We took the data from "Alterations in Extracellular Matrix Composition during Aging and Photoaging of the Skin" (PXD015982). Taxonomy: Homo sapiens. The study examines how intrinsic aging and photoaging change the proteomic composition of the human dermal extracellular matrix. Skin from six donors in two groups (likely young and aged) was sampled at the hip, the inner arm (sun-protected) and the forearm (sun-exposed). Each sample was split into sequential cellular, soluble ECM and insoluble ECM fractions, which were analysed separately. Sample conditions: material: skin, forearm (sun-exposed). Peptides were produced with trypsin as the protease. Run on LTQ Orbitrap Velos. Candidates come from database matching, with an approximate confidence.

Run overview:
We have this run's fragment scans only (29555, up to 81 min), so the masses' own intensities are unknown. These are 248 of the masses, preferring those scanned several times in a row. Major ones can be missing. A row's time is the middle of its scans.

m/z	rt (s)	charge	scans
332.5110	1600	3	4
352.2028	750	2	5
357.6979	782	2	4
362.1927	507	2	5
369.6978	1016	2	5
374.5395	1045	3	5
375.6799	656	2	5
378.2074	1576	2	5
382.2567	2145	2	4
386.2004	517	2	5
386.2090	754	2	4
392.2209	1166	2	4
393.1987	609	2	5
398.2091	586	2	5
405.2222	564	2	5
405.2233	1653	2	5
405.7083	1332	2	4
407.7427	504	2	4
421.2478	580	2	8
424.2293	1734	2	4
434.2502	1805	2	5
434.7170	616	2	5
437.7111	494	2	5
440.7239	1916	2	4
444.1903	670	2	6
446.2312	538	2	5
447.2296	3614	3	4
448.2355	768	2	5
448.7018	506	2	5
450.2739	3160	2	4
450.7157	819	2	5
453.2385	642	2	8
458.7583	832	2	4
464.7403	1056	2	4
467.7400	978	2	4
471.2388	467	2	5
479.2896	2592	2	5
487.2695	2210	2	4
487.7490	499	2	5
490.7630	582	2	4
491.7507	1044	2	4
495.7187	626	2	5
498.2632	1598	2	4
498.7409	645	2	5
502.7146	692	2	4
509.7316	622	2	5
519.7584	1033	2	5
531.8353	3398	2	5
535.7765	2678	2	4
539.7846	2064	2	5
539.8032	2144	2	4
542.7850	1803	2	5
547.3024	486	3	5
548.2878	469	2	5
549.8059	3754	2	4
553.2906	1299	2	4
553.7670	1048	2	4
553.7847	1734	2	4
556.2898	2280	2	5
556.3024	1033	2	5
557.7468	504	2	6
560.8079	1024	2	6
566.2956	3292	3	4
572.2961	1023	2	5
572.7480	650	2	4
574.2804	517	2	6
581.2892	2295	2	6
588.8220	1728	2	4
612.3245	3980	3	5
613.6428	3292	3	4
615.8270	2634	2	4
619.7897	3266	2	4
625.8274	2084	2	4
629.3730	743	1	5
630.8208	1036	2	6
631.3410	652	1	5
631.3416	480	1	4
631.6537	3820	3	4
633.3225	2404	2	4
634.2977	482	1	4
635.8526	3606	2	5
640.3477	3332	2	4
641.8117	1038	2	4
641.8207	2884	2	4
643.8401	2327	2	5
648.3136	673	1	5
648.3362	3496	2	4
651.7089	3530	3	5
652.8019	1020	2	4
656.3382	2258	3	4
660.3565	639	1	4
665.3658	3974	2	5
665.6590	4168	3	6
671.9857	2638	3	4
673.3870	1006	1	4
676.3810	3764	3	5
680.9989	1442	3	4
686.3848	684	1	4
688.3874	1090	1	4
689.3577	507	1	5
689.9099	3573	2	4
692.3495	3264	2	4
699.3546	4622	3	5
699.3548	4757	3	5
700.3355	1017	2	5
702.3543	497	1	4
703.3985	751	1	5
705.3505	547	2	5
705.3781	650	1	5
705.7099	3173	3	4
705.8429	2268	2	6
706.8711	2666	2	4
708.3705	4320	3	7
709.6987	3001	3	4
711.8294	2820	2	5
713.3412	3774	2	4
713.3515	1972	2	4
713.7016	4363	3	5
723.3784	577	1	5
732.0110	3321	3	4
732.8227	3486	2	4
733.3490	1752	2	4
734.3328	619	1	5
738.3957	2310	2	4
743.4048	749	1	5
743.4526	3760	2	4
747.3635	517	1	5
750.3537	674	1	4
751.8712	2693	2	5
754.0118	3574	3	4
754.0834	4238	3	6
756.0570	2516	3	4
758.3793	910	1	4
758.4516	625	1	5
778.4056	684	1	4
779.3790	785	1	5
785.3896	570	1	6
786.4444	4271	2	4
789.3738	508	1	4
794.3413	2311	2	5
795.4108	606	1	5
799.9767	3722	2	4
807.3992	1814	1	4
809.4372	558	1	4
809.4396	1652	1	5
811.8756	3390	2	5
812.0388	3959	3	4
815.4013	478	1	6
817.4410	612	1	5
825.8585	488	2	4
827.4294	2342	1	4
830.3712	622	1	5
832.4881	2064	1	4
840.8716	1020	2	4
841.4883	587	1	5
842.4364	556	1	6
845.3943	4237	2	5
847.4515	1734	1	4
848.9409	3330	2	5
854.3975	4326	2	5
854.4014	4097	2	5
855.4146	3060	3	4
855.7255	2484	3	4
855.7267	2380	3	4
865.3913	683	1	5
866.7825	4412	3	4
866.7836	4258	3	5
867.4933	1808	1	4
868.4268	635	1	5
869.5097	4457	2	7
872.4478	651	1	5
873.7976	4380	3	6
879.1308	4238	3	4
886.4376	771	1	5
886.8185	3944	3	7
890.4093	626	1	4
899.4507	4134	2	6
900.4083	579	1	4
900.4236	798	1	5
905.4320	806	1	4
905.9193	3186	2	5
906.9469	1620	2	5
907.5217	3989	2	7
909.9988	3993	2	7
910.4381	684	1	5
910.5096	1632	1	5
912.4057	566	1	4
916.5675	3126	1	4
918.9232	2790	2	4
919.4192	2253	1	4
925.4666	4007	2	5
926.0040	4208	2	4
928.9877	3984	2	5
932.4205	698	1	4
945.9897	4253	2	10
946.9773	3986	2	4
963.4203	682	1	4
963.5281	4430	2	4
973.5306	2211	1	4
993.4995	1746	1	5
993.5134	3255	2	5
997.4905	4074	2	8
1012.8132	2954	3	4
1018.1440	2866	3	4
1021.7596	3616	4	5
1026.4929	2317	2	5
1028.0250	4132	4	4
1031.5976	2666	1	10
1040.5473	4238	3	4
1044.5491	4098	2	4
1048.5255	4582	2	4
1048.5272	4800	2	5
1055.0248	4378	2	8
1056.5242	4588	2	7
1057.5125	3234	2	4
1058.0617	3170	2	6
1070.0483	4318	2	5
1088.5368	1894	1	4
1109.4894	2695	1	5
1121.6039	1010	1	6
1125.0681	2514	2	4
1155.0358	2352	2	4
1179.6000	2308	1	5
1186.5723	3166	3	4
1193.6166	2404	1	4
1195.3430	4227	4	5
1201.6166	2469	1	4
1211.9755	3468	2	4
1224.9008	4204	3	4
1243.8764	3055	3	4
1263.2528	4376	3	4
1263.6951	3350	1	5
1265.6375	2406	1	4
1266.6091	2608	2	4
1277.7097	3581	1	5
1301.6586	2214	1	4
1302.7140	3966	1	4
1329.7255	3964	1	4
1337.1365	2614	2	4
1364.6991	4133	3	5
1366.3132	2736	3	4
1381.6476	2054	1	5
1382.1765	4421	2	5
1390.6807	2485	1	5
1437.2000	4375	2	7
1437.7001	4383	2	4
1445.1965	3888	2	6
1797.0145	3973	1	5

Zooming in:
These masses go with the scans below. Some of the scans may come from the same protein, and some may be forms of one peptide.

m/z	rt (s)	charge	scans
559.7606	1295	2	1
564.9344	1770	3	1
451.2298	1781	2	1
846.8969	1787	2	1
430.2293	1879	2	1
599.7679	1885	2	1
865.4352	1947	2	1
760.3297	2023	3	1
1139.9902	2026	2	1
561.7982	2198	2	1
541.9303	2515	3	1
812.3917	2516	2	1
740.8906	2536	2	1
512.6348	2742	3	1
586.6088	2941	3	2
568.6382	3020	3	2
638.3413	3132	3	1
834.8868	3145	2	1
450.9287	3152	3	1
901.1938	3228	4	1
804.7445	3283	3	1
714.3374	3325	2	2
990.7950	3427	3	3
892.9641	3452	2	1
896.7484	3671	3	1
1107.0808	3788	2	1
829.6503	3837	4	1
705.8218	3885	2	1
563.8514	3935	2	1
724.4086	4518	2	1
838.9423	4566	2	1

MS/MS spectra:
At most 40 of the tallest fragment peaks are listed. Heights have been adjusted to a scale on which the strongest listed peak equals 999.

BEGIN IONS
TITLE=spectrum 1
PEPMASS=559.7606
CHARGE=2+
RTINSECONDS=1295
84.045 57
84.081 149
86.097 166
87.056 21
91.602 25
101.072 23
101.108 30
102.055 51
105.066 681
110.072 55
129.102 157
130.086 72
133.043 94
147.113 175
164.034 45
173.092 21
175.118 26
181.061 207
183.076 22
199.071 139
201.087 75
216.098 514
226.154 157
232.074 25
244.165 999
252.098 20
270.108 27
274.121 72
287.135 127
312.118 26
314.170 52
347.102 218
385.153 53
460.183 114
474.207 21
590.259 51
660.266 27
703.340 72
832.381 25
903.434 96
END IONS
Ranked matches:
1. SQAELC[Carbamidomethyl]ADPK - 99%
From: C-C motif chemokine 21 (CCL21, O00585)
Fragment annotation: {"y1 +K": 147.113, "y2 +P": 244.165, "y5 +C[Carbamidomethyl]AD": 590.259, "y6 +L": 703.340, "y7 +E": 832.381, "b2 +SQ": 216.098, "b3 +A": 287.135, "y1-H2O": 129.102, "y1-NH3": 130.086, "y2-H2O": 226.154, "b2-NH3": 199.071, "b3-NH3": 270.108, "int. AE-CO": 173.092, "int. AE-H2O": 183.076, "int. AE": 201.087, "int. C[Carbamidomethyl]A": 232.074, "int. LC[Carbamidomethyl]": 274.121, "int. AEL": 314.170, "int. C[Carbamidomethyl]AD": 347.102, "int. LC[Carbamidomethyl]AD": 460.183, "immonium E-H2O": 84.045, "immonium K-NH3": 84.081, "immonium L/I": 86.097, "immonium Q": 101.072, "immonium K": 101.108, "immonium E": 102.055, "immonium C(cam)": 133.043}

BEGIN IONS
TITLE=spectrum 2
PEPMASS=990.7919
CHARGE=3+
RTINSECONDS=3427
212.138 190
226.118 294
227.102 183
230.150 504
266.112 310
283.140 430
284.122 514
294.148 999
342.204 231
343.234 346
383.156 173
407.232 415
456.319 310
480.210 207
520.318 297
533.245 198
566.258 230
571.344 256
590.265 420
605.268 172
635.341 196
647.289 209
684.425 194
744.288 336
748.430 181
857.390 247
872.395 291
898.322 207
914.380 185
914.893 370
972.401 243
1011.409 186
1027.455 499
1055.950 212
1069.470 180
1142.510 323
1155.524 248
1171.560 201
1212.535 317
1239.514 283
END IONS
Ranked matches:
1. GPEGPQGPP[Oxidation]GHQGPP[Oxidation]GPDEC[Carbamidomethyl]EILDIIM[Oxidation]K - 30%
From: Collagen alpha-1(VI) chain (COL6A1, P12109), if the peptide is right
Fragment annotation: {"y2 +M[Oxidation]K": 294.148, "y3 +I": 407.232, "y4 +I": 520.318, "y5 +D": 635.341, "y6 +L": 748.430, "b3 +GPE": 284.122, "b6 +GPQ": 566.258, "b11": 1027.455, "b12 +Q": 1155.524, "b13 +G": 1212.535, "y2-CH4SO": 230.150, "y3-CH4SO": 343.234, "y4-CH4SO": 456.319, "y5-CH4SO": 571.344, "y6-CH4SO": 684.425, "b3-H2O": 266.112, "b7-H2O": 605.268, "b10-H2O": 872.395, "int. GPQ": 283.140, "int. ILD": 342.204, "int. P[Oxidation]GPD": 383.156, "int. PP[Oxidation]GPD": 480.210, "int. PP[Oxidation]GHQ": 533.245, "int. PP[Oxidation]GHQG": 590.265, "int. PDEC[Carbamidomethyl]EI": 744.288}

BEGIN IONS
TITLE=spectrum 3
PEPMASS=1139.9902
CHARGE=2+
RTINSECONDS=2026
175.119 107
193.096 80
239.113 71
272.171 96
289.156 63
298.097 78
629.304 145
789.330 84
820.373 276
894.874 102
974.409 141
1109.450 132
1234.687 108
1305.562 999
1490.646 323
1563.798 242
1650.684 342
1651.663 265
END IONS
Ranked matches:
1. GYIGTHC[Carbamidomethyl]GQPVC[Carbamidomethyl]ESGC[Carbamidomethyl]LNGGR - 90%
From: Fibrillin-1 (FBN1, P35555)
Fragment annotation: {"y1 +R": 175.119, "y8": 820.373, "y10 +C[Carbamidomethyl]E": 1109.450, "y12 +PV": 1305.562, "y14 +GQ": 1490.646, "y15 +C[Carbamidomethyl]": 1650.684, "b6": 629.304, "b7 +C[Carbamidomethyl]": 789.330, "b9 +GQ": 974.409, "a2": 193.096, "int. TH": 239.113, "int. HC[Carbamidomethyl]": 298.097}

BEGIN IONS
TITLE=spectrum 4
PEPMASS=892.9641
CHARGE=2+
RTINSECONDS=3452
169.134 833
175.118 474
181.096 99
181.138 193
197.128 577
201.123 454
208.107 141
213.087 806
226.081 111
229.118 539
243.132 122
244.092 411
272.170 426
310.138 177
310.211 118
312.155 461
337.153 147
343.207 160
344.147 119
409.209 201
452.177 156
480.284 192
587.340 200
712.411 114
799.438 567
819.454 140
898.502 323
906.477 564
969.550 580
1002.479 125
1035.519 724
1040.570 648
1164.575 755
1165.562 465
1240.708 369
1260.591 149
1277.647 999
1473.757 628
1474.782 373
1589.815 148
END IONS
Ranked matches:
1. VPDPVLEESFQQLQR - 99%
From: Periplakin (PPL, O60437)
Fragment annotation: {"y1 +R": 175.118, "y6": 819.454, "y7 +S": 906.477, "y8 +E": 1035.519, "y9 +E": 1164.575, "y10 +L": 1277.647, "y12 +PV": 1473.757, "b2 +VP": 197.128, "b3 +D": 312.155, "b4 +P": 409.209, "a2": 169.134, "int. PD": 213.087, "int. LE": 243.132, "int. PDP": 310.138, "int. PVL": 310.211}

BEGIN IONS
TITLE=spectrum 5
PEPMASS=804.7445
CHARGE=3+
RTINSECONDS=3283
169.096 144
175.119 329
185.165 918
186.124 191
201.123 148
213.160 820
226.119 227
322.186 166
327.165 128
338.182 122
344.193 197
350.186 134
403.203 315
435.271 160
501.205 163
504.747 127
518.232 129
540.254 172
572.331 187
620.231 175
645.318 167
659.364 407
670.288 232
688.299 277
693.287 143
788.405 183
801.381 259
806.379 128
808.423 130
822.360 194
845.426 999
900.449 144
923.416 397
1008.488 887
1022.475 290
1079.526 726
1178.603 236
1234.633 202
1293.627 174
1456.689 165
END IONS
Ranked matches:
1. VLVTGK[Carbamidomethyl]TAEYDVAYGESHLFR - 60%
From: Collagen alpha-1(VI) chain (COL6A1, P12109), if the peptide is right
Fragment annotation: {"y1 +R": 175.119, "y2 +F": 322.186, "y3 +L": 435.271, "y4 +H": 572.331, "y5 +S": 659.364, "y6 +E": 788.405, "y7 +G": 845.426, "y8 +Y": 1008.488, "y8(2+)": 504.747, "y9 +A": 1079.526, "y10 +V": 1178.603, "y11 +D": 1293.627, "y12 +Y": 1456.689, "b2 +VL": 213.160, "b11": 1234.633, "a2": 185.165, "int. VT": 201.123, "int. SHL": 338.182, "int. TGK[Carbamidomethyl]": 344.193}

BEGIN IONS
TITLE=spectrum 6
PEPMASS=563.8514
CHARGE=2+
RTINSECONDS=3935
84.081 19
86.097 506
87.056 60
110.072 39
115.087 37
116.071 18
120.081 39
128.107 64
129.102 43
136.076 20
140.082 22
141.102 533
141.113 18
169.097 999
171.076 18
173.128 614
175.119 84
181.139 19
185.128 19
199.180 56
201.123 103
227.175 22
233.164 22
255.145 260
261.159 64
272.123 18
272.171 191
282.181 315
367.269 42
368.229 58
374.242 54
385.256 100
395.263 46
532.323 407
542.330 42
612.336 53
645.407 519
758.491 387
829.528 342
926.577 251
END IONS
Ranked matches:
1. SIPAILFLPR - 99%
From: C-C motif chemokine 21 (CCL21, O00585)
Fragment annotation: {"y1 +R": 175.119, "y2 +P": 272.171, "y3 +L": 385.256, "y4 +F": 532.323, "y5 +L": 645.407, "y6 +I": 758.491, "y7 +A": 829.528, "y8 +P": 926.577, "b2 +SI": 201.123, "y2-NH3": 255.145, "y3-NH3": 368.229, "a2": 173.128, "int. PA-CO": 141.102, "int. PA": 169.097, "int. AI": 185.128, "int. IL-CO": 199.180, "int. IL": 227.175, "int. LF-CO": 233.164, "int. LF": 261.159, "int. IPA": 282.181, "int. ILF": 374.242, "int. IPAI": 395.263, "int. PAILF": 542.330, "immonium L/I": 86.097, "immonium F": 120.081}

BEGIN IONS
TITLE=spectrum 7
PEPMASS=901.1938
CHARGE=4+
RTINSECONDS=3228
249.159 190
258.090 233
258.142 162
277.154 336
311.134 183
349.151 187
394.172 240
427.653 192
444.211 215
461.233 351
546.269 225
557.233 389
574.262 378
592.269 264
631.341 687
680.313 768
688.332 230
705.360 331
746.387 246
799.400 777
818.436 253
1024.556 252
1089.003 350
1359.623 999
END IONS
Ranked matches:
1. ENK[Carbamidomethyl]YLIVVTDGHPLEGYKEPC[Carbamidomethyl]GGLEDAVNEAK - 35%
2. [Carbamidomethyl]-ENKYLIVVTDGHPLEGYKEPC[Carbamidomethyl]GGLEDAVNEAK - 5%
Positional isomers that this scan does not fully resolve.
From: Collagen alpha-1(VI) chain (COL6A1, P12109), if the peptide is right
Fragment annotation (best match): {"y4": 461.233, "y6 +AV": 631.341, "y13": 1359.623, "y13(2+)": 680.313, "b4": 592.269, "b5 +L": 705.360, "b6 +I": 818.436, "y4-NH3": 444.211, "b4-H2O": 574.262, "b5-NH3": 688.332, "int. YL-CO": 249.159, "int. PC[Carbamidomethyl]": 258.090, "int. KE": 258.142, "int. YL": 277.154}

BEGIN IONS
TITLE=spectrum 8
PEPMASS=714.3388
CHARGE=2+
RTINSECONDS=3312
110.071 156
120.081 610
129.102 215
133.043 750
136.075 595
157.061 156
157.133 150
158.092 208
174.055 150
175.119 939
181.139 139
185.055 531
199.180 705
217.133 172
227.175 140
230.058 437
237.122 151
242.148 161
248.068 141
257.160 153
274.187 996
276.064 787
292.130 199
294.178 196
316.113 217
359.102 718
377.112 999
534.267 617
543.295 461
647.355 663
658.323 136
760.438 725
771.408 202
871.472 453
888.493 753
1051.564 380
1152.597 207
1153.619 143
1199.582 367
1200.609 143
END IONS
Ranked matches:
1. C[Carbamidomethyl]DTYQLIMEVR - 99%
From: Desmocollin-1 (DSC1, Q08554)
Fragment annotation: {"y1 +R": 175.119, "y2 +V": 274.187, "y4 +ME": 534.267, "y5 +I": 647.355, "y6 +L": 760.438, "y7 +Q": 888.493, "y8 +Y": 1051.564, "y9 +T": 1152.597, "b2 +C[Carbamidomethyl]D": 276.064, "b3 +T": 377.112, "y1-NH3": 158.092, "y2-NH3": 257.160, "y7-NH3": 871.472, "b3-H2O": 359.102, "a1": 133.043, "a2": 248.068, "int. LI-CO": 199.180, "int. LI": 227.175, "int. QL": 242.148, "int. YQ": 292.130, "immonium Y": 136.075}

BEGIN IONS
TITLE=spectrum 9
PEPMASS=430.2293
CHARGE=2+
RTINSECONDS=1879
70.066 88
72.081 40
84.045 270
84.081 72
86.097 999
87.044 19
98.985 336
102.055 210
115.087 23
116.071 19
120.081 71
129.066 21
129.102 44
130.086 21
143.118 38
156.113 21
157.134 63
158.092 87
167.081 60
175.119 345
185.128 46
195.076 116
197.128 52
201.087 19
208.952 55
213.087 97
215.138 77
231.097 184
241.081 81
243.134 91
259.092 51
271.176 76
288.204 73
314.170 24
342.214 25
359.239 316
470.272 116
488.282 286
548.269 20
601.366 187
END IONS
Ranked matches:
1. EELEALR - 98%
From: Periplakin (PPL, O60437) (or a close relative)
Fragment annotation: {"y1 +R": 175.119, "y2 +L": 288.204, "y3 +A": 359.239, "y4 +E": 488.282, "y5 +L": 601.366, "b2 +EE": 259.092, "y1-NH3": 158.092, "y2-NH3": 271.176, "y3-NH3": 342.214, "y4-H2O": 470.272, "b2-H2O": 241.081, "a1": 102.055, "a2": 231.097, "int. AL-CO": 157.134, "int. AL": 185.128, "int. EA": 201.087, "int. EL-CO": 215.138, "int. EL": 243.134, "int. LEA": 314.170, "immonium E-H2O": 84.045, "immonium L/I": 86.097}

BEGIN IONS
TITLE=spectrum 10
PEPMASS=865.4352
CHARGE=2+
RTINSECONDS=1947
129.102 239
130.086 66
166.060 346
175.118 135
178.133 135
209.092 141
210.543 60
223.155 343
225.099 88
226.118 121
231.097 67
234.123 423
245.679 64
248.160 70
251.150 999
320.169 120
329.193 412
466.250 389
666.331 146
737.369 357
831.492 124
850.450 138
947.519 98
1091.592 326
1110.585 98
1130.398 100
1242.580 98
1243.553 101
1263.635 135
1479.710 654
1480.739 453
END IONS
Ranked matches:
1. LHSEGDQLLAAEHPGR - 99%
From: Periplakin (PPL, O60437)
Fragment annotation: {"y1 +R": 175.118, "y3 +PG": 329.193, "y4 +H": 466.250, "y6 +AE": 666.331, "y7 +A": 737.369, "y8 +L": 850.450, "y10 +QL": 1091.592, "y12 +GD": 1263.635, "y14 +SE": 1479.710, "b2 +LH": 251.150, "b3-H2O": 320.169, "a2": 223.155, "int. HS": 225.099}

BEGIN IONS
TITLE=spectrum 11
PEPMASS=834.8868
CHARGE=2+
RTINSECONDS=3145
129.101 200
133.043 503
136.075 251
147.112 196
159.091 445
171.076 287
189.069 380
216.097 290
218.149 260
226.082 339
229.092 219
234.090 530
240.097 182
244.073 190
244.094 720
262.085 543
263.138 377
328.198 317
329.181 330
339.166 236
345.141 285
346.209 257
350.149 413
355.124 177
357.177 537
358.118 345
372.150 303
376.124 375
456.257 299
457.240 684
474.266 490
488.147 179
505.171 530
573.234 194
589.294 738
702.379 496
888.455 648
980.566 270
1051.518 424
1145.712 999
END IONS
Ranked matches:
1. C[Carbamidomethyl]TNELYWLDQQAK - 99%
From: Periplakin (PPL, O60437)
Fragment annotation: {"y1 +K": 147.112, "y2 +A": 218.149, "y3 +Q": 346.209, "y4 +Q": 474.266, "y5 +D": 589.294, "y6 +L": 702.379, "y7 +W": 888.455, "y8 +Y": 1051.518, "b2 +C[Carbamidomethyl]T": 262.085, "b3 +N": 376.124, "b4 +E": 505.171, "y1-H2O": 129.101, "y3-H2O": 328.198, "y3-NH3": 329.181, "y4-H2O": 456.257, "y4-NH3": 457.240, "b2-H2O": 244.073, "b3-H2O": 358.118, "b4-NH3": 488.147, "a1": 133.043, "a2": 234.090, "int. TN": 216.097, "int. NE-H2O": 226.082, "int. NE": 244.094, "int. NEL-H2O": 339.166, "int. TNE": 345.141, "int. YW": 350.149, "int. NEL": 357.177, "int. DQQ": 372.150, "immonium Y": 136.075, "immonium W": 159.091}

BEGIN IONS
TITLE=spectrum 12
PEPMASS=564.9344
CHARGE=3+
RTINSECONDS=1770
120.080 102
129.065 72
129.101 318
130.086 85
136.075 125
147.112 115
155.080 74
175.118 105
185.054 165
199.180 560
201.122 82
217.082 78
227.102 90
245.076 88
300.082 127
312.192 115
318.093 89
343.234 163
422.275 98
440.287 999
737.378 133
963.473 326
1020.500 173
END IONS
Ranked matches:
1. IIDSDEGPEC[Carbamidomethyl]HPPVK - 90%
From: Desmocollin-1 (DSC1, Q08554)
Fragment annotation: {"y1 +K": 147.112, "y3 +PV": 343.234, "y4 +P": 440.287, "y6 +C[Carbamidomethyl]H": 737.378, "y8 +PE": 963.473, "y9 +G": 1020.500, "y1-H2O": 129.101, "y1-NH3": 130.086, "y4-H2O": 422.275, "a2": 199.180, "int. GP": 155.080, "int. DE-CO": 217.082, "int. PE": 227.102, "int. DE": 245.076, "int. DSD-H2O": 300.082, "int. DSD": 318.093}

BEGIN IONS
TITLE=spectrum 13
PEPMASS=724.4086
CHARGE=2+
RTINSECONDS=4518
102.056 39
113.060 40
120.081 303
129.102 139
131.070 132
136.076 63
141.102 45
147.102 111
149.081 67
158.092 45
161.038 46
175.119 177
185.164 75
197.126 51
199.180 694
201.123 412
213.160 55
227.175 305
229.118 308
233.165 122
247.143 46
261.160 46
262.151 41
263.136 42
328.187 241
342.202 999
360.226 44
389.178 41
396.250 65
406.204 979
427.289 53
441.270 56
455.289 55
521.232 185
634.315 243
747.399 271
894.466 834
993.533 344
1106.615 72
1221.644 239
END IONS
Ranked matches:
1. LLDLVFLLDGSSR - 99%
From: von Willebrand factor (VWF, P04275)
Fragment annotation: {"y1 +R": 175.119, "y2 +S": 262.151, "y4 +GS": 406.204, "y5 +D": 521.232, "y6 +L": 634.315, "y7 +L": 747.399, "y8 +F": 894.466, "y9 +V": 993.533, "y10 +L": 1106.615, "y11 +D": 1221.644, "b2 +LL": 227.175, "b3 +D": 342.202, "b4 +L": 455.289, "y1-NH3": 158.092, "y4-NH3": 389.178, "a2": 199.180, "a4": 427.289, "int. LV-CO": 185.164, "int. LD-CO": 201.123, "int. LV": 213.160, "int. LD": 229.118, "int. FL-CO": 233.165, "int. VF": 247.143, "int. FL": 261.160, "int. DLV": 328.187, "int. LVF": 360.226, "int. LDLV": 441.270, "immonium F": 120.081}

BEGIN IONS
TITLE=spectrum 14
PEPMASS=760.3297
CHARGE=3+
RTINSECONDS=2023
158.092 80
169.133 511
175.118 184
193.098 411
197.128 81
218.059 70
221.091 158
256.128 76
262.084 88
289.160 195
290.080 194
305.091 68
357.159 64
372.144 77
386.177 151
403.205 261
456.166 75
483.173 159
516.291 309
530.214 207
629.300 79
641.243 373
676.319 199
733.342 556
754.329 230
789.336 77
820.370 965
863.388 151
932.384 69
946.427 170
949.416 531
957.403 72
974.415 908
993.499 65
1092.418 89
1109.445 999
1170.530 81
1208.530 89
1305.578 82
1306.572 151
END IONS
Same neutral mass as scan 3, in a different charge state and at about the same time. Shared peaks include that scan's b6, b7, b9, y1, y8, y10 and y12.
Ranked matches:
1. GYIGTHC[Carbamidomethyl]GQPVC[Carbamidomethyl]ESGC[Carbamidomethyl]LNGGR - 99%
From: Fibrillin-1 (FBN1, P35555)
Fragment annotation: {"y1 +R": 175.118, "y3 +GG": 289.160, "y4 +N": 403.205, "y5 +L": 516.291, "y6 +C[Carbamidomethyl]": 676.319, "y7 +G": 733.342, "y8 +S": 820.370, "y9 +E": 949.416, "y10 +C[Carbamidomethyl]": 1109.445, "y11 +V": 1208.530, "y12 +P": 1305.578, "b2 +GY": 221.091, "b6": 629.300, "b7 +C[Carbamidomethyl]": 789.336, "b9 +GQ": 974.415, "b11 +PV": 1170.530, "y1-NH3": 158.092, "y4-NH3": 386.177, "y9-NH3": 932.384, "y10-NH3": 1092.418, "b9-NH3": 957.403, "a2": 193.098, "precursor-H2O(3+)": 754.329, "int. PV-CO": 169.133, "int. PV": 197.128, "int. C[Carbamidomethyl]G": 218.059, "int. C[Carbamidomethyl]E-CO": 262.084, "int. C[Carbamidomethyl]E": 290.080, "int. SGC[Carbamidomethyl]": 305.091, "int. PVC[Carbamidomethyl]": 357.159, "int. GTHC[Carbamidomethyl]": 456.166, "int. HC[Carbamidomethyl]GQ": 483.173}

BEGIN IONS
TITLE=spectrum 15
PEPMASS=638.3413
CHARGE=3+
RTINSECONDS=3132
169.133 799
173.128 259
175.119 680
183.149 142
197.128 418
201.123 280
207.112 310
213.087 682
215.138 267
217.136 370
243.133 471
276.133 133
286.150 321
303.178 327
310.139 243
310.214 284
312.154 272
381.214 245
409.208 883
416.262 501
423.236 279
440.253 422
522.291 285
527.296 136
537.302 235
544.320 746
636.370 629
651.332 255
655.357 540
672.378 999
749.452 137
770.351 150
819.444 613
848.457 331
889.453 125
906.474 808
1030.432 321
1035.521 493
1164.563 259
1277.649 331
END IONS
Relative to scan 4, the neutral mass is about 128.09 Da heavier. Recurring here: that scan's y1, y6, y7, y8, y9 and y10. Shifted by that mass: scan 4's b3 to 440.253 (b4 here), b4 to 537.302 (b5 here).
Ranked matches:
1. KVPDPVLEESFQQLQR - 99%
From: Periplakin (PPL, O60437)
Fragment annotation: {"y1 +R": 175.119, "y2 +Q": 303.178, "y3 +L": 416.262, "y4 +Q": 544.320, "y5 +Q": 672.378, "y6 +F": 819.444, "y7 +S": 906.474, "y8 +E": 1035.521, "y9 +E": 1164.563, "y10 +L": 1277.649, "b4": 440.253, "b5 +P": 537.302, "b6 +V": 636.370, "b7 +L": 749.452, "y2-NH3": 286.150, "y4-NH3": 527.296, "y5-NH3": 655.357, "y7-NH3": 889.453, "int. VP-CO": 169.133, "int. VP": 197.128, "int. PD": 213.087, "int. LE-CO": 215.138, "int. LE": 243.133, "int. FQ": 276.133, "int. PDP": 310.139, "int. PVL": 310.214, "int. VPD": 312.154, "int. VPDP": 409.208, "int. PDPVL": 522.291, "int. PDPVLE": 651.332}

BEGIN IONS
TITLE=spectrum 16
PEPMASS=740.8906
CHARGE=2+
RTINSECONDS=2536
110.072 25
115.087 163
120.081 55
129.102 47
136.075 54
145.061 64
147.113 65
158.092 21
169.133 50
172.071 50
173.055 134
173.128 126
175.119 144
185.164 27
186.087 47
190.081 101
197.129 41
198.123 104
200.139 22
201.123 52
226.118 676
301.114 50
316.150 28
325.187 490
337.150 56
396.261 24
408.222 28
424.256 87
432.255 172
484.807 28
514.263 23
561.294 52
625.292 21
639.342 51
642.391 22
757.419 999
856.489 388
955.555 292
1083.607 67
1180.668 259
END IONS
Ranked matches:
1. DGQPQVVPVEGSLR - 99%
From: Tenascin-X (TNXB, P22105)
Fragment annotation: {"y1 +R": 175.119, "y4 +GSL": 432.255, "y5 +E": 561.294, "y7 +PV": 757.419, "y8 +V": 856.489, "y9 +V": 955.555, "y10 +Q": 1083.607, "y11 +P": 1180.668, "b2 +DG": 173.055, "b3 +Q": 301.114, "b6 +PQV": 625.292, "y1-NH3": 158.092, "a2": 145.061, "int. VP-CO": 169.133, "int. SL-CO": 173.128, "int. GQ": 186.087, "int. VP": 197.129, "int. QP-CO": 198.123, "int. SL": 201.123, "int. QP": 226.118, "int. PQV": 325.187, "int. PQVV": 424.256}

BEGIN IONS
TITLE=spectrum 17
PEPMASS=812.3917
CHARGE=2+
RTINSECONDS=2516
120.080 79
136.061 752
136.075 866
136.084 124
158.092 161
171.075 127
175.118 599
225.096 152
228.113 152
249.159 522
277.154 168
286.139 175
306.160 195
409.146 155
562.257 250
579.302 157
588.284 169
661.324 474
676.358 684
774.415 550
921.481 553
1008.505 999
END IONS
Ranked matches:
1. YLSDHSFLVSQGDR - 99%
From: von Willebrand factor (VWF, P04275)
Fragment annotation: {"y1 +R": 175.118, "y5": 562.257, "y6 +V": 661.324, "y7 +L": 774.415, "y8 +F": 921.481, "y9 +S": 1008.505, "b2 +YL": 277.154, "y1-NH3": 158.092, "a2": 249.159, "int. HS": 225.096, "immonium F": 120.080, "immonium Y": 136.075}

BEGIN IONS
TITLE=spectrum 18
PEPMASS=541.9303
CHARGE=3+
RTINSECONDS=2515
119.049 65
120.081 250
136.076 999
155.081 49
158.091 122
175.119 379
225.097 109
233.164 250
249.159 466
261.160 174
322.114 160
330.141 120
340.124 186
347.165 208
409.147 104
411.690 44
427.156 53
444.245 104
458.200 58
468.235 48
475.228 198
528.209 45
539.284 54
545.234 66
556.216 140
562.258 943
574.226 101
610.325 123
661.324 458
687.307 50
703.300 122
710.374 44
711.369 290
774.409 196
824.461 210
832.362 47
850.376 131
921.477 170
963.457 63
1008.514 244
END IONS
Same neutral mass as scan 17, in a different charge state and at about the same time. Recurring here: scan 17's y1, y5, y6, y7, y8 and y9.
Ranked matches:
1. YLSDHSFLVSQGDR - 99%
From: von Willebrand factor (VWF, P04275)
Fragment annotation: {"y1 +R": 175.119, "y3 +GD": 347.165, "y4 +Q": 475.228, "y5 +S": 562.258, "y6 +V": 661.324, "y7 +L": 774.409, "y8 +F": 921.477, "y9 +S": 1008.514, "b6": 703.300, "b7 +F": 850.376, "b8 +L": 963.457, "y1-NH3": 158.091, "y3-NH3": 330.141, "y4-NH3": 458.200, "y5-NH3": 545.234, "b7-H2O": 832.362, "a2": 249.159, "int. HS": 225.097, "int. FL-CO": 233.164, "int. FL": 261.160, "int. SDH-H2O": 322.114, "int. SDH": 340.124, "int. SDHS": 427.156, "immonium F": 120.081, "immonium Y": 136.076}

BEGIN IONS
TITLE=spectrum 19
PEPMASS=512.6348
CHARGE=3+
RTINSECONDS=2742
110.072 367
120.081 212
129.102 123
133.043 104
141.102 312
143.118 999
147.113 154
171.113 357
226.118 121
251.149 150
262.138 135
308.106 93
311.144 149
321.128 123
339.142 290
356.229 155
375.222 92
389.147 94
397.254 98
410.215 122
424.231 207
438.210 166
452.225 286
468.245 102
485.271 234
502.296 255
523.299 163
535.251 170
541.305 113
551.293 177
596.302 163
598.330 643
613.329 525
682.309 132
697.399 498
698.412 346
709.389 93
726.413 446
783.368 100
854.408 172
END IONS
Ranked matches:
1. [Carbamidomethyl]-KGLEQLLVGGSHLK - 40%
2. K[Carbamidomethyl]GLEQLLVGGSHLK - 35%
Positional isomers that this scan does not fully resolve.
From: Collagen alpha-1(VI) chain (COL6A1, P12109), if the peptide is right
Fragment annotation (best match): {"y1 +K": 147.113, "y3 +HL": 397.254, "y5 +GS": 541.305, "y6 +G": 598.330, "y7 +V": 697.399, "b3 +[Carbamidomethyl]-KGL": 356.229, "b4 +E": 485.271, "b5 +Q": 613.329, "b6 +L": 726.413, "y1-H2O": 129.102, "y5-H2O": 523.299, "b2-NH3": 226.118, "b4-NH3": 468.245, "b5-NH3": 596.302, "b6-NH3": 709.389, "int. GL-CO": 143.118, "int. GL": 171.113, "int. HL": 251.149, "int. GGSH": 339.142, "immonium H": 110.072}

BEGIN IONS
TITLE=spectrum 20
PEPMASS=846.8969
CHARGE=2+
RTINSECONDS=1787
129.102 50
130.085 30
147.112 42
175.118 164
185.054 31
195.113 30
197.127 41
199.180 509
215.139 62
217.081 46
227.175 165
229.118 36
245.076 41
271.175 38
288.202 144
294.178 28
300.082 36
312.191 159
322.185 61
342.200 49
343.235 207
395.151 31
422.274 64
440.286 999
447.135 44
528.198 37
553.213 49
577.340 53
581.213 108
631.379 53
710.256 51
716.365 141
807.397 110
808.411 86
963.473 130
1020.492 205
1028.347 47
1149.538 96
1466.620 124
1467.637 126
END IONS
Same neutral mass as scan 12, in a different charge state and at about the same time. Recurring here: scan 12's y1, y3, y4, y8 and y9.
Ranked matches:
1. IIDSDEGPEC[Carbamidomethyl]HPPVK - 99%
From: Desmocollin-1 (DSC1, Q08554)
Fragment annotation: {"y1 +K": 147.112, "y3 +PV": 343.235, "y4 +P": 440.286, "y5 +H": 577.340, "y8 +PEC[Carbamidomethyl]": 963.473, "y9 +G": 1020.492, "y10 +E": 1149.538, "y13 +DSD": 1466.620, "b2 +II": 227.175, "b3 +D": 342.200, "y1-H2O": 129.102, "y1-NH3": 130.085, "y4-H2O": 422.274, "a2": 199.180, "int. PP": 195.113, "int. PV": 197.127, "int. DE-CO": 217.081, "int. ID": 229.118, "int. DE": 245.076, "int. C[Carbamidomethyl]HP": 395.151, "int. DSDE": 447.135}

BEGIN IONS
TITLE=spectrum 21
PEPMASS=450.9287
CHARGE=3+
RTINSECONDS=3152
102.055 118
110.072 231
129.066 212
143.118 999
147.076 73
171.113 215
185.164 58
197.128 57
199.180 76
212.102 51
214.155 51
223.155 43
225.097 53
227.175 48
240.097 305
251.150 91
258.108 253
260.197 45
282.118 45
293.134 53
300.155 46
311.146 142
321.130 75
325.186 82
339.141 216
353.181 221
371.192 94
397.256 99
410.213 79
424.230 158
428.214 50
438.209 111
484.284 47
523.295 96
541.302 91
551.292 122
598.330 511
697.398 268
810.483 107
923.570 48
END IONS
Ranked matches:
1. GLEQLLVGGSHLK - 99%
From: Collagen alpha-1(VI) chain (COL6A1, P12109)
Fragment annotation: {"y2 +LK": 260.197, "y3 +H": 397.256, "y4 +S": 484.284, "y6 +GG": 598.330, "y7 +V": 697.398, "y9 +LL": 923.570, "b2 +GL": 171.113, "b3 +E": 300.155, "b4 +Q": 428.214, "b5 +L": 541.302, "a2": 143.118, "int. LL-CO": 199.180, "int. HL-CO": 223.155, "int. SH": 225.097, "int. LL": 227.175, "int. EQ-H2O": 240.097, "int. HL": 251.150, "int. EQ": 258.108, "int. GSH": 282.118, "int. GGSH": 339.141, "int. LEQ-H2O": 353.181, "int. LEQ": 371.192, "immonium E": 102.055, "immonium H": 110.072}

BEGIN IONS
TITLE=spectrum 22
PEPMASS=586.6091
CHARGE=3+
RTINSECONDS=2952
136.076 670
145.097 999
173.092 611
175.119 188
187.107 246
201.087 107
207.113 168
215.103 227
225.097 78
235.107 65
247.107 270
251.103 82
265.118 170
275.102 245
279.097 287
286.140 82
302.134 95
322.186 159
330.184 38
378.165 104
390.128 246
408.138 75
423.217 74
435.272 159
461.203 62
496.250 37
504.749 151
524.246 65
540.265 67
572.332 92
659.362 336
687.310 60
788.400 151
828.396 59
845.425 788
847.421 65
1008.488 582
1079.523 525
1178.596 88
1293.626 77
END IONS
Ranked matches:
1. TAEYDVAYGESHLFR - 99%
From: Collagen alpha-1(VI) chain (COL6A1, P12109)
Fragment annotation: {"y1 +R": 175.119, "y2 +F": 322.186, "y3 +L": 435.272, "y4 +H": 572.332, "y5 +S": 659.362, "y5(2+)": 330.184, "y6 +E": 788.400, "y7 +G": 845.425, "y7(2+)": 423.217, "y8 +Y": 1008.488, "y8(2+)": 504.749, "y9 +A": 1079.523, "y9(2+)": 540.265, "y10 +V": 1178.596, "y11 +D": 1293.626, "b2 +TA": 173.092, "b3 +E": 302.134, "y7-NH3": 828.396, "a2": 145.097, "int. DV-CO": 187.107, "int. AE": 201.087, "int. AY-CO": 207.113, "int. DV": 215.103, "int. SH": 225.097, "int. AY": 235.107, "int. YD-CO": 251.103, "int. YD": 279.097, "int. DVA": 286.140, "int. YDV": 378.165, "int. EYD-H2O": 390.128, "int. EYD": 408.138, "immonium Y": 136.076}

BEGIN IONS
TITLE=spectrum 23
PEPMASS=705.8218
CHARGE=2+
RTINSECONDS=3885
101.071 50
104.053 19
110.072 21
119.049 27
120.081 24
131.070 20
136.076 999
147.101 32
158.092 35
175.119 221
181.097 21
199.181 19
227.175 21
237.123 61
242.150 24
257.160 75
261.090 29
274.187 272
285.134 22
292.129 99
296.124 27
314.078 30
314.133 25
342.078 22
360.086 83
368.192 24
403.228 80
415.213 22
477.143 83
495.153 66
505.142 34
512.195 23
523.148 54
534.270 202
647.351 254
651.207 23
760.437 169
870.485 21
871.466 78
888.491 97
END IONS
Relative to scan 8, the neutral mass is about 17.03 Da lighter. Recurring here: scan 8's y1, y2, y4, y5, y6 and y7. Shifted by that mass: that scan's b3 to 360.086.
Ranked matches:
1. C[Pyro-carbamidomethyl]DTYQLIMEVR - 70%
From: Desmocollin-1 (DSC1, Q08554), if the peptide is right
Fragment annotation: {"y1 +R": 175.119, "y2 +V": 274.187, "y3 +E": 403.228, "y4 +M": 534.270, "y5 +I": 647.351, "y6 +L": 760.437, "y7 +Q": 888.491, "b3 +C[Pyro-carbamidomethyl]DT": 360.086, "b4 +Y": 523.148, "b5 +Q": 651.207, "y1-NH3": 158.092, "y2-NH3": 257.160, "y7-H2O": 870.485, "y7-NH3": 871.466, "b3-H2O": 342.078, "b4-H2O": 505.142, "a4": 495.153, "int. LI-CO": 199.181, "int. LI": 227.175, "int. QL": 242.150, "int. ME": 261.090, "int. YQ": 292.129, "immonium Q": 101.071, "immonium M": 104.053, "immonium Y": 136.076}

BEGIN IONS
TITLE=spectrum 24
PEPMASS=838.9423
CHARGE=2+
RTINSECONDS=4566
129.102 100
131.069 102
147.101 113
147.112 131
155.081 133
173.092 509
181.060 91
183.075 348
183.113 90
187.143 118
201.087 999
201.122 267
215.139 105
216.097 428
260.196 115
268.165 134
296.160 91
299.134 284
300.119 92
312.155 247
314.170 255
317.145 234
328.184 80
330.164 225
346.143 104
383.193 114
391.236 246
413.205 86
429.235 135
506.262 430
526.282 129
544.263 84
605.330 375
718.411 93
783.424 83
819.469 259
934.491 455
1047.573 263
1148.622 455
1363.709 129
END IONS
Ranked matches:
1. EAISQTIDTIVDMIK - 99%
From: Collagen alpha-1(VI) chain (COL6A1, P12109)
Fragment annotation: {"y1 +K": 147.112, "y2 +I": 260.196, "y3 +M": 391.236, "y4 +D": 506.262, "y5 +V": 605.330, "y6 +I": 718.411, "y7 +T": 819.469, "y8 +D": 934.491, "y9 +I": 1047.573, "y10 +T": 1148.622, "y12 +SQ": 1363.709, "b2 +EA": 201.087, "b3 +I": 314.170, "y1-H2O": 129.102, "b2-H2O": 183.075, "b3-H2O": 296.160, "b4-H2O": 383.193, "a2": 173.092, "int. IS-H2O": 183.113, "int. TI-CO": 187.143, "int. IS": 201.122, "int. TI": 215.139, "int. SQ": 216.097, "int. SQT-H2O": 299.134, "int. TID-H2O": 312.155, "int. SQT": 317.145, "int. IVD": 328.184, "int. TID": 330.164, "int. VDM": 346.143, "int. DTIV": 429.235}

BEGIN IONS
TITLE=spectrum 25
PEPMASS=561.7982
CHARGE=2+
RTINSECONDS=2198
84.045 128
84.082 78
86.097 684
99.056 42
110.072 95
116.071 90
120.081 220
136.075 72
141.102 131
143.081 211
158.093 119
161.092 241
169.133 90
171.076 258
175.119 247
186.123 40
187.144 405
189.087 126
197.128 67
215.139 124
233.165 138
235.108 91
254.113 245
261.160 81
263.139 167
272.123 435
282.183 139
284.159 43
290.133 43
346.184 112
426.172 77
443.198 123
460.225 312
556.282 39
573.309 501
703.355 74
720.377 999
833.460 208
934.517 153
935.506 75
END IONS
Ranked matches:
1. TSTIFLNGNR - 99%
From: Tenascin-X (TNXB, P22105)
Fragment annotation: {"y1 +R": 175.119, "y3 +GN": 346.184, "y4 +N": 460.225, "y5 +L": 573.309, "y6 +F": 720.377, "y7 +I": 833.460, "y8 +T": 934.517, "b2 +TS": 189.087, "b3 +T": 290.133, "y1-NH3": 158.093, "y4-NH3": 443.198, "y5-NH3": 556.282, "y6-NH3": 703.355, "b2-H2O": 171.076, "b3-H2O": 272.123, "a2": 161.092, "int. TI-CO": 187.144, "int. TI-H2O": 197.128, "int. TI": 215.139, "int. IF-CO": 233.165, "int. IF": 261.160, "immonium L/I": 86.097, "immonium F": 120.081}

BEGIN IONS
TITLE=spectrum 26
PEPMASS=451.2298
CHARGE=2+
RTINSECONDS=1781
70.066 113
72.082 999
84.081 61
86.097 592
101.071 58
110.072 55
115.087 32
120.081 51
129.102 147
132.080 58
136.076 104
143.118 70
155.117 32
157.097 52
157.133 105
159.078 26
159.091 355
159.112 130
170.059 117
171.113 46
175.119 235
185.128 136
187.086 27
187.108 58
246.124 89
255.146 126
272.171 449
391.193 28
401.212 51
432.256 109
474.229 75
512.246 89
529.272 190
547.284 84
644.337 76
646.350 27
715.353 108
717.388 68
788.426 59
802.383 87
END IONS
Ranked matches:
1. VSWQEPR - 99%
From: Integrin beta-4 (ITGB4, P16144)
Fragment annotation: {"y1 +R": 175.119, "y2 +P": 272.171, "y3 +E": 401.212, "y4 +Q": 529.272, "y5 +W": 715.353, "y6 +S": 802.383, "b2 +VS": 187.108, "y2-NH3": 255.146, "y4-NH3": 512.246, "a2": 159.112, "immonium P": 70.066, "immonium V": 72.082, "immonium Q": 101.071, "immonium W": 159.091}

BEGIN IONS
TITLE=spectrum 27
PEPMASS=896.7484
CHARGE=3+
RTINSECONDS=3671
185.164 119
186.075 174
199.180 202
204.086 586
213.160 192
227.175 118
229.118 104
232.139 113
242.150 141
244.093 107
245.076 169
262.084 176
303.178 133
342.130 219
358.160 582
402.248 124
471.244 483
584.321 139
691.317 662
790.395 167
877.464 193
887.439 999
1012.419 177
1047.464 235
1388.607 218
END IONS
Ranked matches:
1. ILDELLQTC[Carbamidomethyl]VDPEDC[Carbamidomethyl]PVC[Carbamidomethyl]EVAGR - 99%
From: von Willebrand factor (VWF, P04275)
Fragment annotation: {"y2 +GR": 232.139, "y3 +A": 303.178, "y4 +V": 402.248, "y6 +C[Carbamidomethyl]E": 691.317, "y7 +V": 790.395, "y8 +P": 887.439, "y9 +C[Carbamidomethyl]": 1047.464, "y12 +PED": 1388.607, "b2 +IL": 227.175, "b4 +DE": 471.244, "b5 +L": 584.321, "a2": 199.180, "int. LD": 229.118, "int. LQ": 242.150, "int. DE": 245.076, "int. TC[Carbamidomethyl]": 262.084, "int. DPE": 342.130, "int. LDE": 358.160}

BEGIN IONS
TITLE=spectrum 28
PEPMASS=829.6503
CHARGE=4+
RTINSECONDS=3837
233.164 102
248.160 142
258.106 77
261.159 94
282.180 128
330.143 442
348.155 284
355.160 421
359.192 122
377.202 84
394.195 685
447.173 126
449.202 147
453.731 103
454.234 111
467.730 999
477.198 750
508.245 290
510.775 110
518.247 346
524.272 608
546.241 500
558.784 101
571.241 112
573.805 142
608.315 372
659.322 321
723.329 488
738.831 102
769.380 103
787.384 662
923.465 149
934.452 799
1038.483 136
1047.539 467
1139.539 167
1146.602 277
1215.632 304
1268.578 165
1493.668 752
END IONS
Ranked matches:
1. GHDHVLQFLVSIPSYEPQETDSLSQMETK - 99%
From: Periplakin (PPL, O60437)
Fragment annotation: {"y2 +TK": 248.160, "y3 +E": 377.202, "y4 +M": 508.245, "y6 +SQ": 723.329, "y8 +SL": 923.465, "y9 +D": 1038.483, "y10 +T": 1139.539, "y11 +E": 1268.578, "y13 +PQ": 1493.668, "b4": 447.173, "b5 +V": 546.241, "b6 +L": 659.322, "b7 +Q": 787.384, "b7(2+)": 394.195, "b8 +F": 934.452, "b8(2+)": 467.730, "b9 +L": 1047.539, "b9(2+)": 524.272, "b10 +V": 1146.602, "b10(2+)": 573.805, "b16(3+)": 608.315, "y3-H2O": 359.192, "y13-NH3(2+)": 738.831, "b7-H2O": 769.380, "b11-H2O": 1215.632, "a5": 518.247, "int. FL-CO": 233.164, "int. QE": 258.106, "int. FL": 261.159, "int. PSY-H2O": 330.143, "int. PSY": 348.155, "int. EPQ": 355.160, "int. PSYE": 477.198}

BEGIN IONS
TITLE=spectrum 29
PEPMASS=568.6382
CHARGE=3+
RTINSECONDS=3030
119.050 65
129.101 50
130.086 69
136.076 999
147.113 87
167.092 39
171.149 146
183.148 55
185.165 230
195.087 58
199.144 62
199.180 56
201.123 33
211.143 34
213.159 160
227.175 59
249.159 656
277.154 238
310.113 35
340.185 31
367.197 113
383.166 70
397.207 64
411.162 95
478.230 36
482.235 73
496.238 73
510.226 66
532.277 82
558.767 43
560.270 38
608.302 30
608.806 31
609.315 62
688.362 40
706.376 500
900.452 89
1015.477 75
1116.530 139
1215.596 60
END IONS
Ranked matches:
1. YLIVVTDGHPLEGYK - 99%
From: Collagen alpha-1(VI) chain (COL6A1, P12109)
Fragment annotation: {"y1 +K": 147.113, "y3 +GY": 367.197, "y4 +E": 496.238, "y5 +L": 609.315, "y6 +P": 706.376, "y8 +GH": 900.452, "y9 +D": 1015.477, "y10 +T": 1116.530, "y10(2+)": 558.767, "y11 +V": 1215.596, "y11(2+)": 608.302, "b2 +YL": 277.154, "y1-H2O": 129.101, "y1-NH3": 130.086, "y4-H2O": 478.230, "y6-H2O": 688.362, "a2": 249.159, "int. GH-CO": 167.092, "int. VV-CO": 171.149, "int. PL-CO": 183.148, "int. IV-CO": 185.165, "int. GH": 195.087, "int. VV": 199.144, "int. LI-CO": 199.180, "int. VT": 201.123, "int. PL": 211.143, "int. IV": 213.159, "int. LI": 227.175, "int. DGH": 310.113, "int. PLE": 340.185, "int. PLEG": 397.207, "int. TDGH": 411.162, "int. PLEGY": 560.270, "immonium Y": 136.076, "y11(2+) iso1": 608.806}

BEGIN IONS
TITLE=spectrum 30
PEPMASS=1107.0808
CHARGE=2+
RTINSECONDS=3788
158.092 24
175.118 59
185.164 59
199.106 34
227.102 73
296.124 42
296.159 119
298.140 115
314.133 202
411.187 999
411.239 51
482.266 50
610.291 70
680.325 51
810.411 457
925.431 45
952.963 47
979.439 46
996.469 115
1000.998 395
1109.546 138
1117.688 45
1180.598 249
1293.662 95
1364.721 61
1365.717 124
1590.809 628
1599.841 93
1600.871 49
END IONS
Ranked matches:
1. VIPPTDPEALALADSLGSQYR - 99%
From: Periplakin (PPL, O60437)
Fragment annotation: {"y1 +R": 175.118, "y5": 610.291, "y7 +SL": 810.411, "y8 +D": 925.431, "y9 +A": 996.469, "y10 +L": 1109.546, "y11 +A": 1180.598, "y12 +L": 1293.662, "y13 +A": 1364.721, "y15 +PE": 1590.809, "y19(2+)": 1000.998, "y1-NH3": 158.092, "y9-NH3": 979.439, "a2": 185.164, "int. PT": 199.106, "int. PE": 227.102, "int. PTD-H2O": 296.124, "int. PPT": 296.159, "int. PEA": 298.140, "int. PTD": 314.133, "int. PPTD": 411.187}

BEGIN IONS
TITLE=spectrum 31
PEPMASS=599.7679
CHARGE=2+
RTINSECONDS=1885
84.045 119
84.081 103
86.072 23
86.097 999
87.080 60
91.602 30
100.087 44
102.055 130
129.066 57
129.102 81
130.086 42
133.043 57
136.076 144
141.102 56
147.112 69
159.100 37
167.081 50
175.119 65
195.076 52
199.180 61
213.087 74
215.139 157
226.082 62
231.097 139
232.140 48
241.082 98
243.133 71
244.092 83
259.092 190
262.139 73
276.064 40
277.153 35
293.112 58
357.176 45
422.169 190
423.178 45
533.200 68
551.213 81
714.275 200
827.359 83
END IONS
Ranked matches:
1. EEIIYEC[Carbamidomethyl]DK - 99%
From: C4b-binding protein alpha chain (C4BPA, P04003)
Fragment annotation: {"y1 +K": 147.112, "y2 +D": 262.139, "y3 +C[Carbamidomethyl]": 422.169, "y4 +E": 551.213, "y5 +Y": 714.275, "y6 +I": 827.359, "b2 +EE": 259.092, "y1-H2O": 129.102, "y1-NH3": 130.086, "y4-H2O": 533.200, "b2-H2O": 241.082, "a1": 102.055, "a2": 231.097, "int. EI-CO": 215.139, "int. EI": 243.133, "int. C[Carbamidomethyl]D": 276.064, "int. IY": 277.153, "int. YE": 293.112, "immonium E-H2O": 84.045, "immonium K-NH3": 84.081, "immonium L/I": 86.097, "immonium C(cam)": 133.043, "immonium Y": 136.076}

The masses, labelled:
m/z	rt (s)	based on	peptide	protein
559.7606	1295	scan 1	SQAELC[Carbamidomethyl]ADPK	CCL21
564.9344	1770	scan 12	IIDSDEGPEC[Carbamidomethyl]HPPVK	DSC1
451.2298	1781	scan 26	VSWQEPR	ITGB4
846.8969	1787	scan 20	IIDSDEGPEC[Carbamidomethyl]HPPVK	DSC1
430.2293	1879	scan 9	EELEALR	PPL (or a close relative)
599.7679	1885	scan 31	EEIIYEC[Carbamidomethyl]DK	C4BPA
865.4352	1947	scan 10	LHSEGDQLLAAEHPGR	PPL
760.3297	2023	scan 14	GYIGTHC[Carbamidomethyl]GQPVC[Carbamidomethyl]ESGC[Carbamidomethyl]LNGGR	FBN1
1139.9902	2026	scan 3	GYIGTHC[Carbamidomethyl]GQPVC[Carbamidomethyl]ESGC[Carbamidomethyl]LNGGR	FBN1
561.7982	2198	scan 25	TSTIFLNGNR	TNXB
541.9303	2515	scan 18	YLSDHSFLVSQGDR	VWF
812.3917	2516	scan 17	YLSDHSFLVSQGDR	VWF
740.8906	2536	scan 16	DGQPQVVPVEGSLR	TNXB
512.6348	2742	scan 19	[Carbamidomethyl]-KGLEQLLVGGSHLK (only a guess)	COL6A1, if the peptide is right
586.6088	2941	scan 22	TAEYDVAYGESHLFR	COL6A1
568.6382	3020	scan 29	YLIVVTDGHPLEGYK	COL6A1
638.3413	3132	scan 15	KVPDPVLEESFQQLQR	PPL
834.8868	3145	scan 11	C[Carbamidomethyl]TNELYWLDQQAK	PPL
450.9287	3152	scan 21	GLEQLLVGGSHLK	COL6A1
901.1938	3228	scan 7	ENK[Carbamidomethyl]YLIVVTDGHPLEGYKEPC[Carbamidomethyl]GGLEDAVNEAK (only a guess)	COL6A1, if the peptide is right
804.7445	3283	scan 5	VLVTGK[Carbamidomethyl]TAEYDVAYGESHLFR (uncertain)	COL6A1, if the peptide is right
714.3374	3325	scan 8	C[Carbamidomethyl]DTYQLIMEVR	DSC1
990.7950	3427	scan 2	GPEGPQGPP[Oxidation]GHQGPP[Oxidation]GPDEC[Carbamidomethyl]EILDIIM[Oxidation]K (only a guess)	COL6A1, if the peptide is right
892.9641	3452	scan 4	VPDPVLEESFQQLQR	PPL
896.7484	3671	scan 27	ILDELLQTC[Carbamidomethyl]VDPEDC[Carbamidomethyl]PVC[Carbamidomethyl]EVAGR	VWF
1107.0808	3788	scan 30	VIPPTDPEALALADSLGSQYR	PPL
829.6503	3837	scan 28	GHDHVLQFLVSIPSYEPQETDSLSQMETK	PPL
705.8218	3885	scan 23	C[Pyro-carbamidomethyl]DTYQLIMEVR (uncertain)	DSC1, if the peptide is right
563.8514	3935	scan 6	SIPAILFLPR	CCL21
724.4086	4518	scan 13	LLDLVFLLDGSSR	VWF
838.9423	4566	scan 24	EAISQTIDTIVDMIK	COL6A1

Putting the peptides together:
- Scans 1 and 6: 2 peptides of C-C motif chemokine 21 (CCL21, O00585). These scans cover residues 58-67 and 70-79 of its 134 residues.
- Scans 4, 9, 10, 11, 15, 28 and 30: 7 peptides of Periplakin (PPL, O60437). These scans cover residues 222-234, 273-288, 451-471, 738-766, 940-955 and 1015-1021 of its 1756 residues. 1 of the peptides could also come from a close relative.
- Scans 8, 12 and 20: 2 peptides of Desmocollin-1 (DSC1, Q08554). These scans cover residues 315-325 and 462-476 of its 894 residues. Scan 23 may belong here too.
- Scans 13, 17, 18 and 27: 3 peptides of von Willebrand factor (VWF, P04275). These scans cover residues 1182-1204, 1275-1287 and 1584-1597 of its 2813 residues.
- Scans 16 and 25: 2 peptides of Tenascin-X (TNXB, P22105). These scans cover residues 1814-1827 and 4043-4052 of its 4244 residues.
- Scans 21, 22, 24 and 29: 4 peptides of Collagen alpha-1(VI) chain (COL6A1, P12109). These scans cover residues 136-148, 152-166, 226-240 and 991-1005 of its 1028 residues. Scans 2, 5, 7 and 19 may belong here too.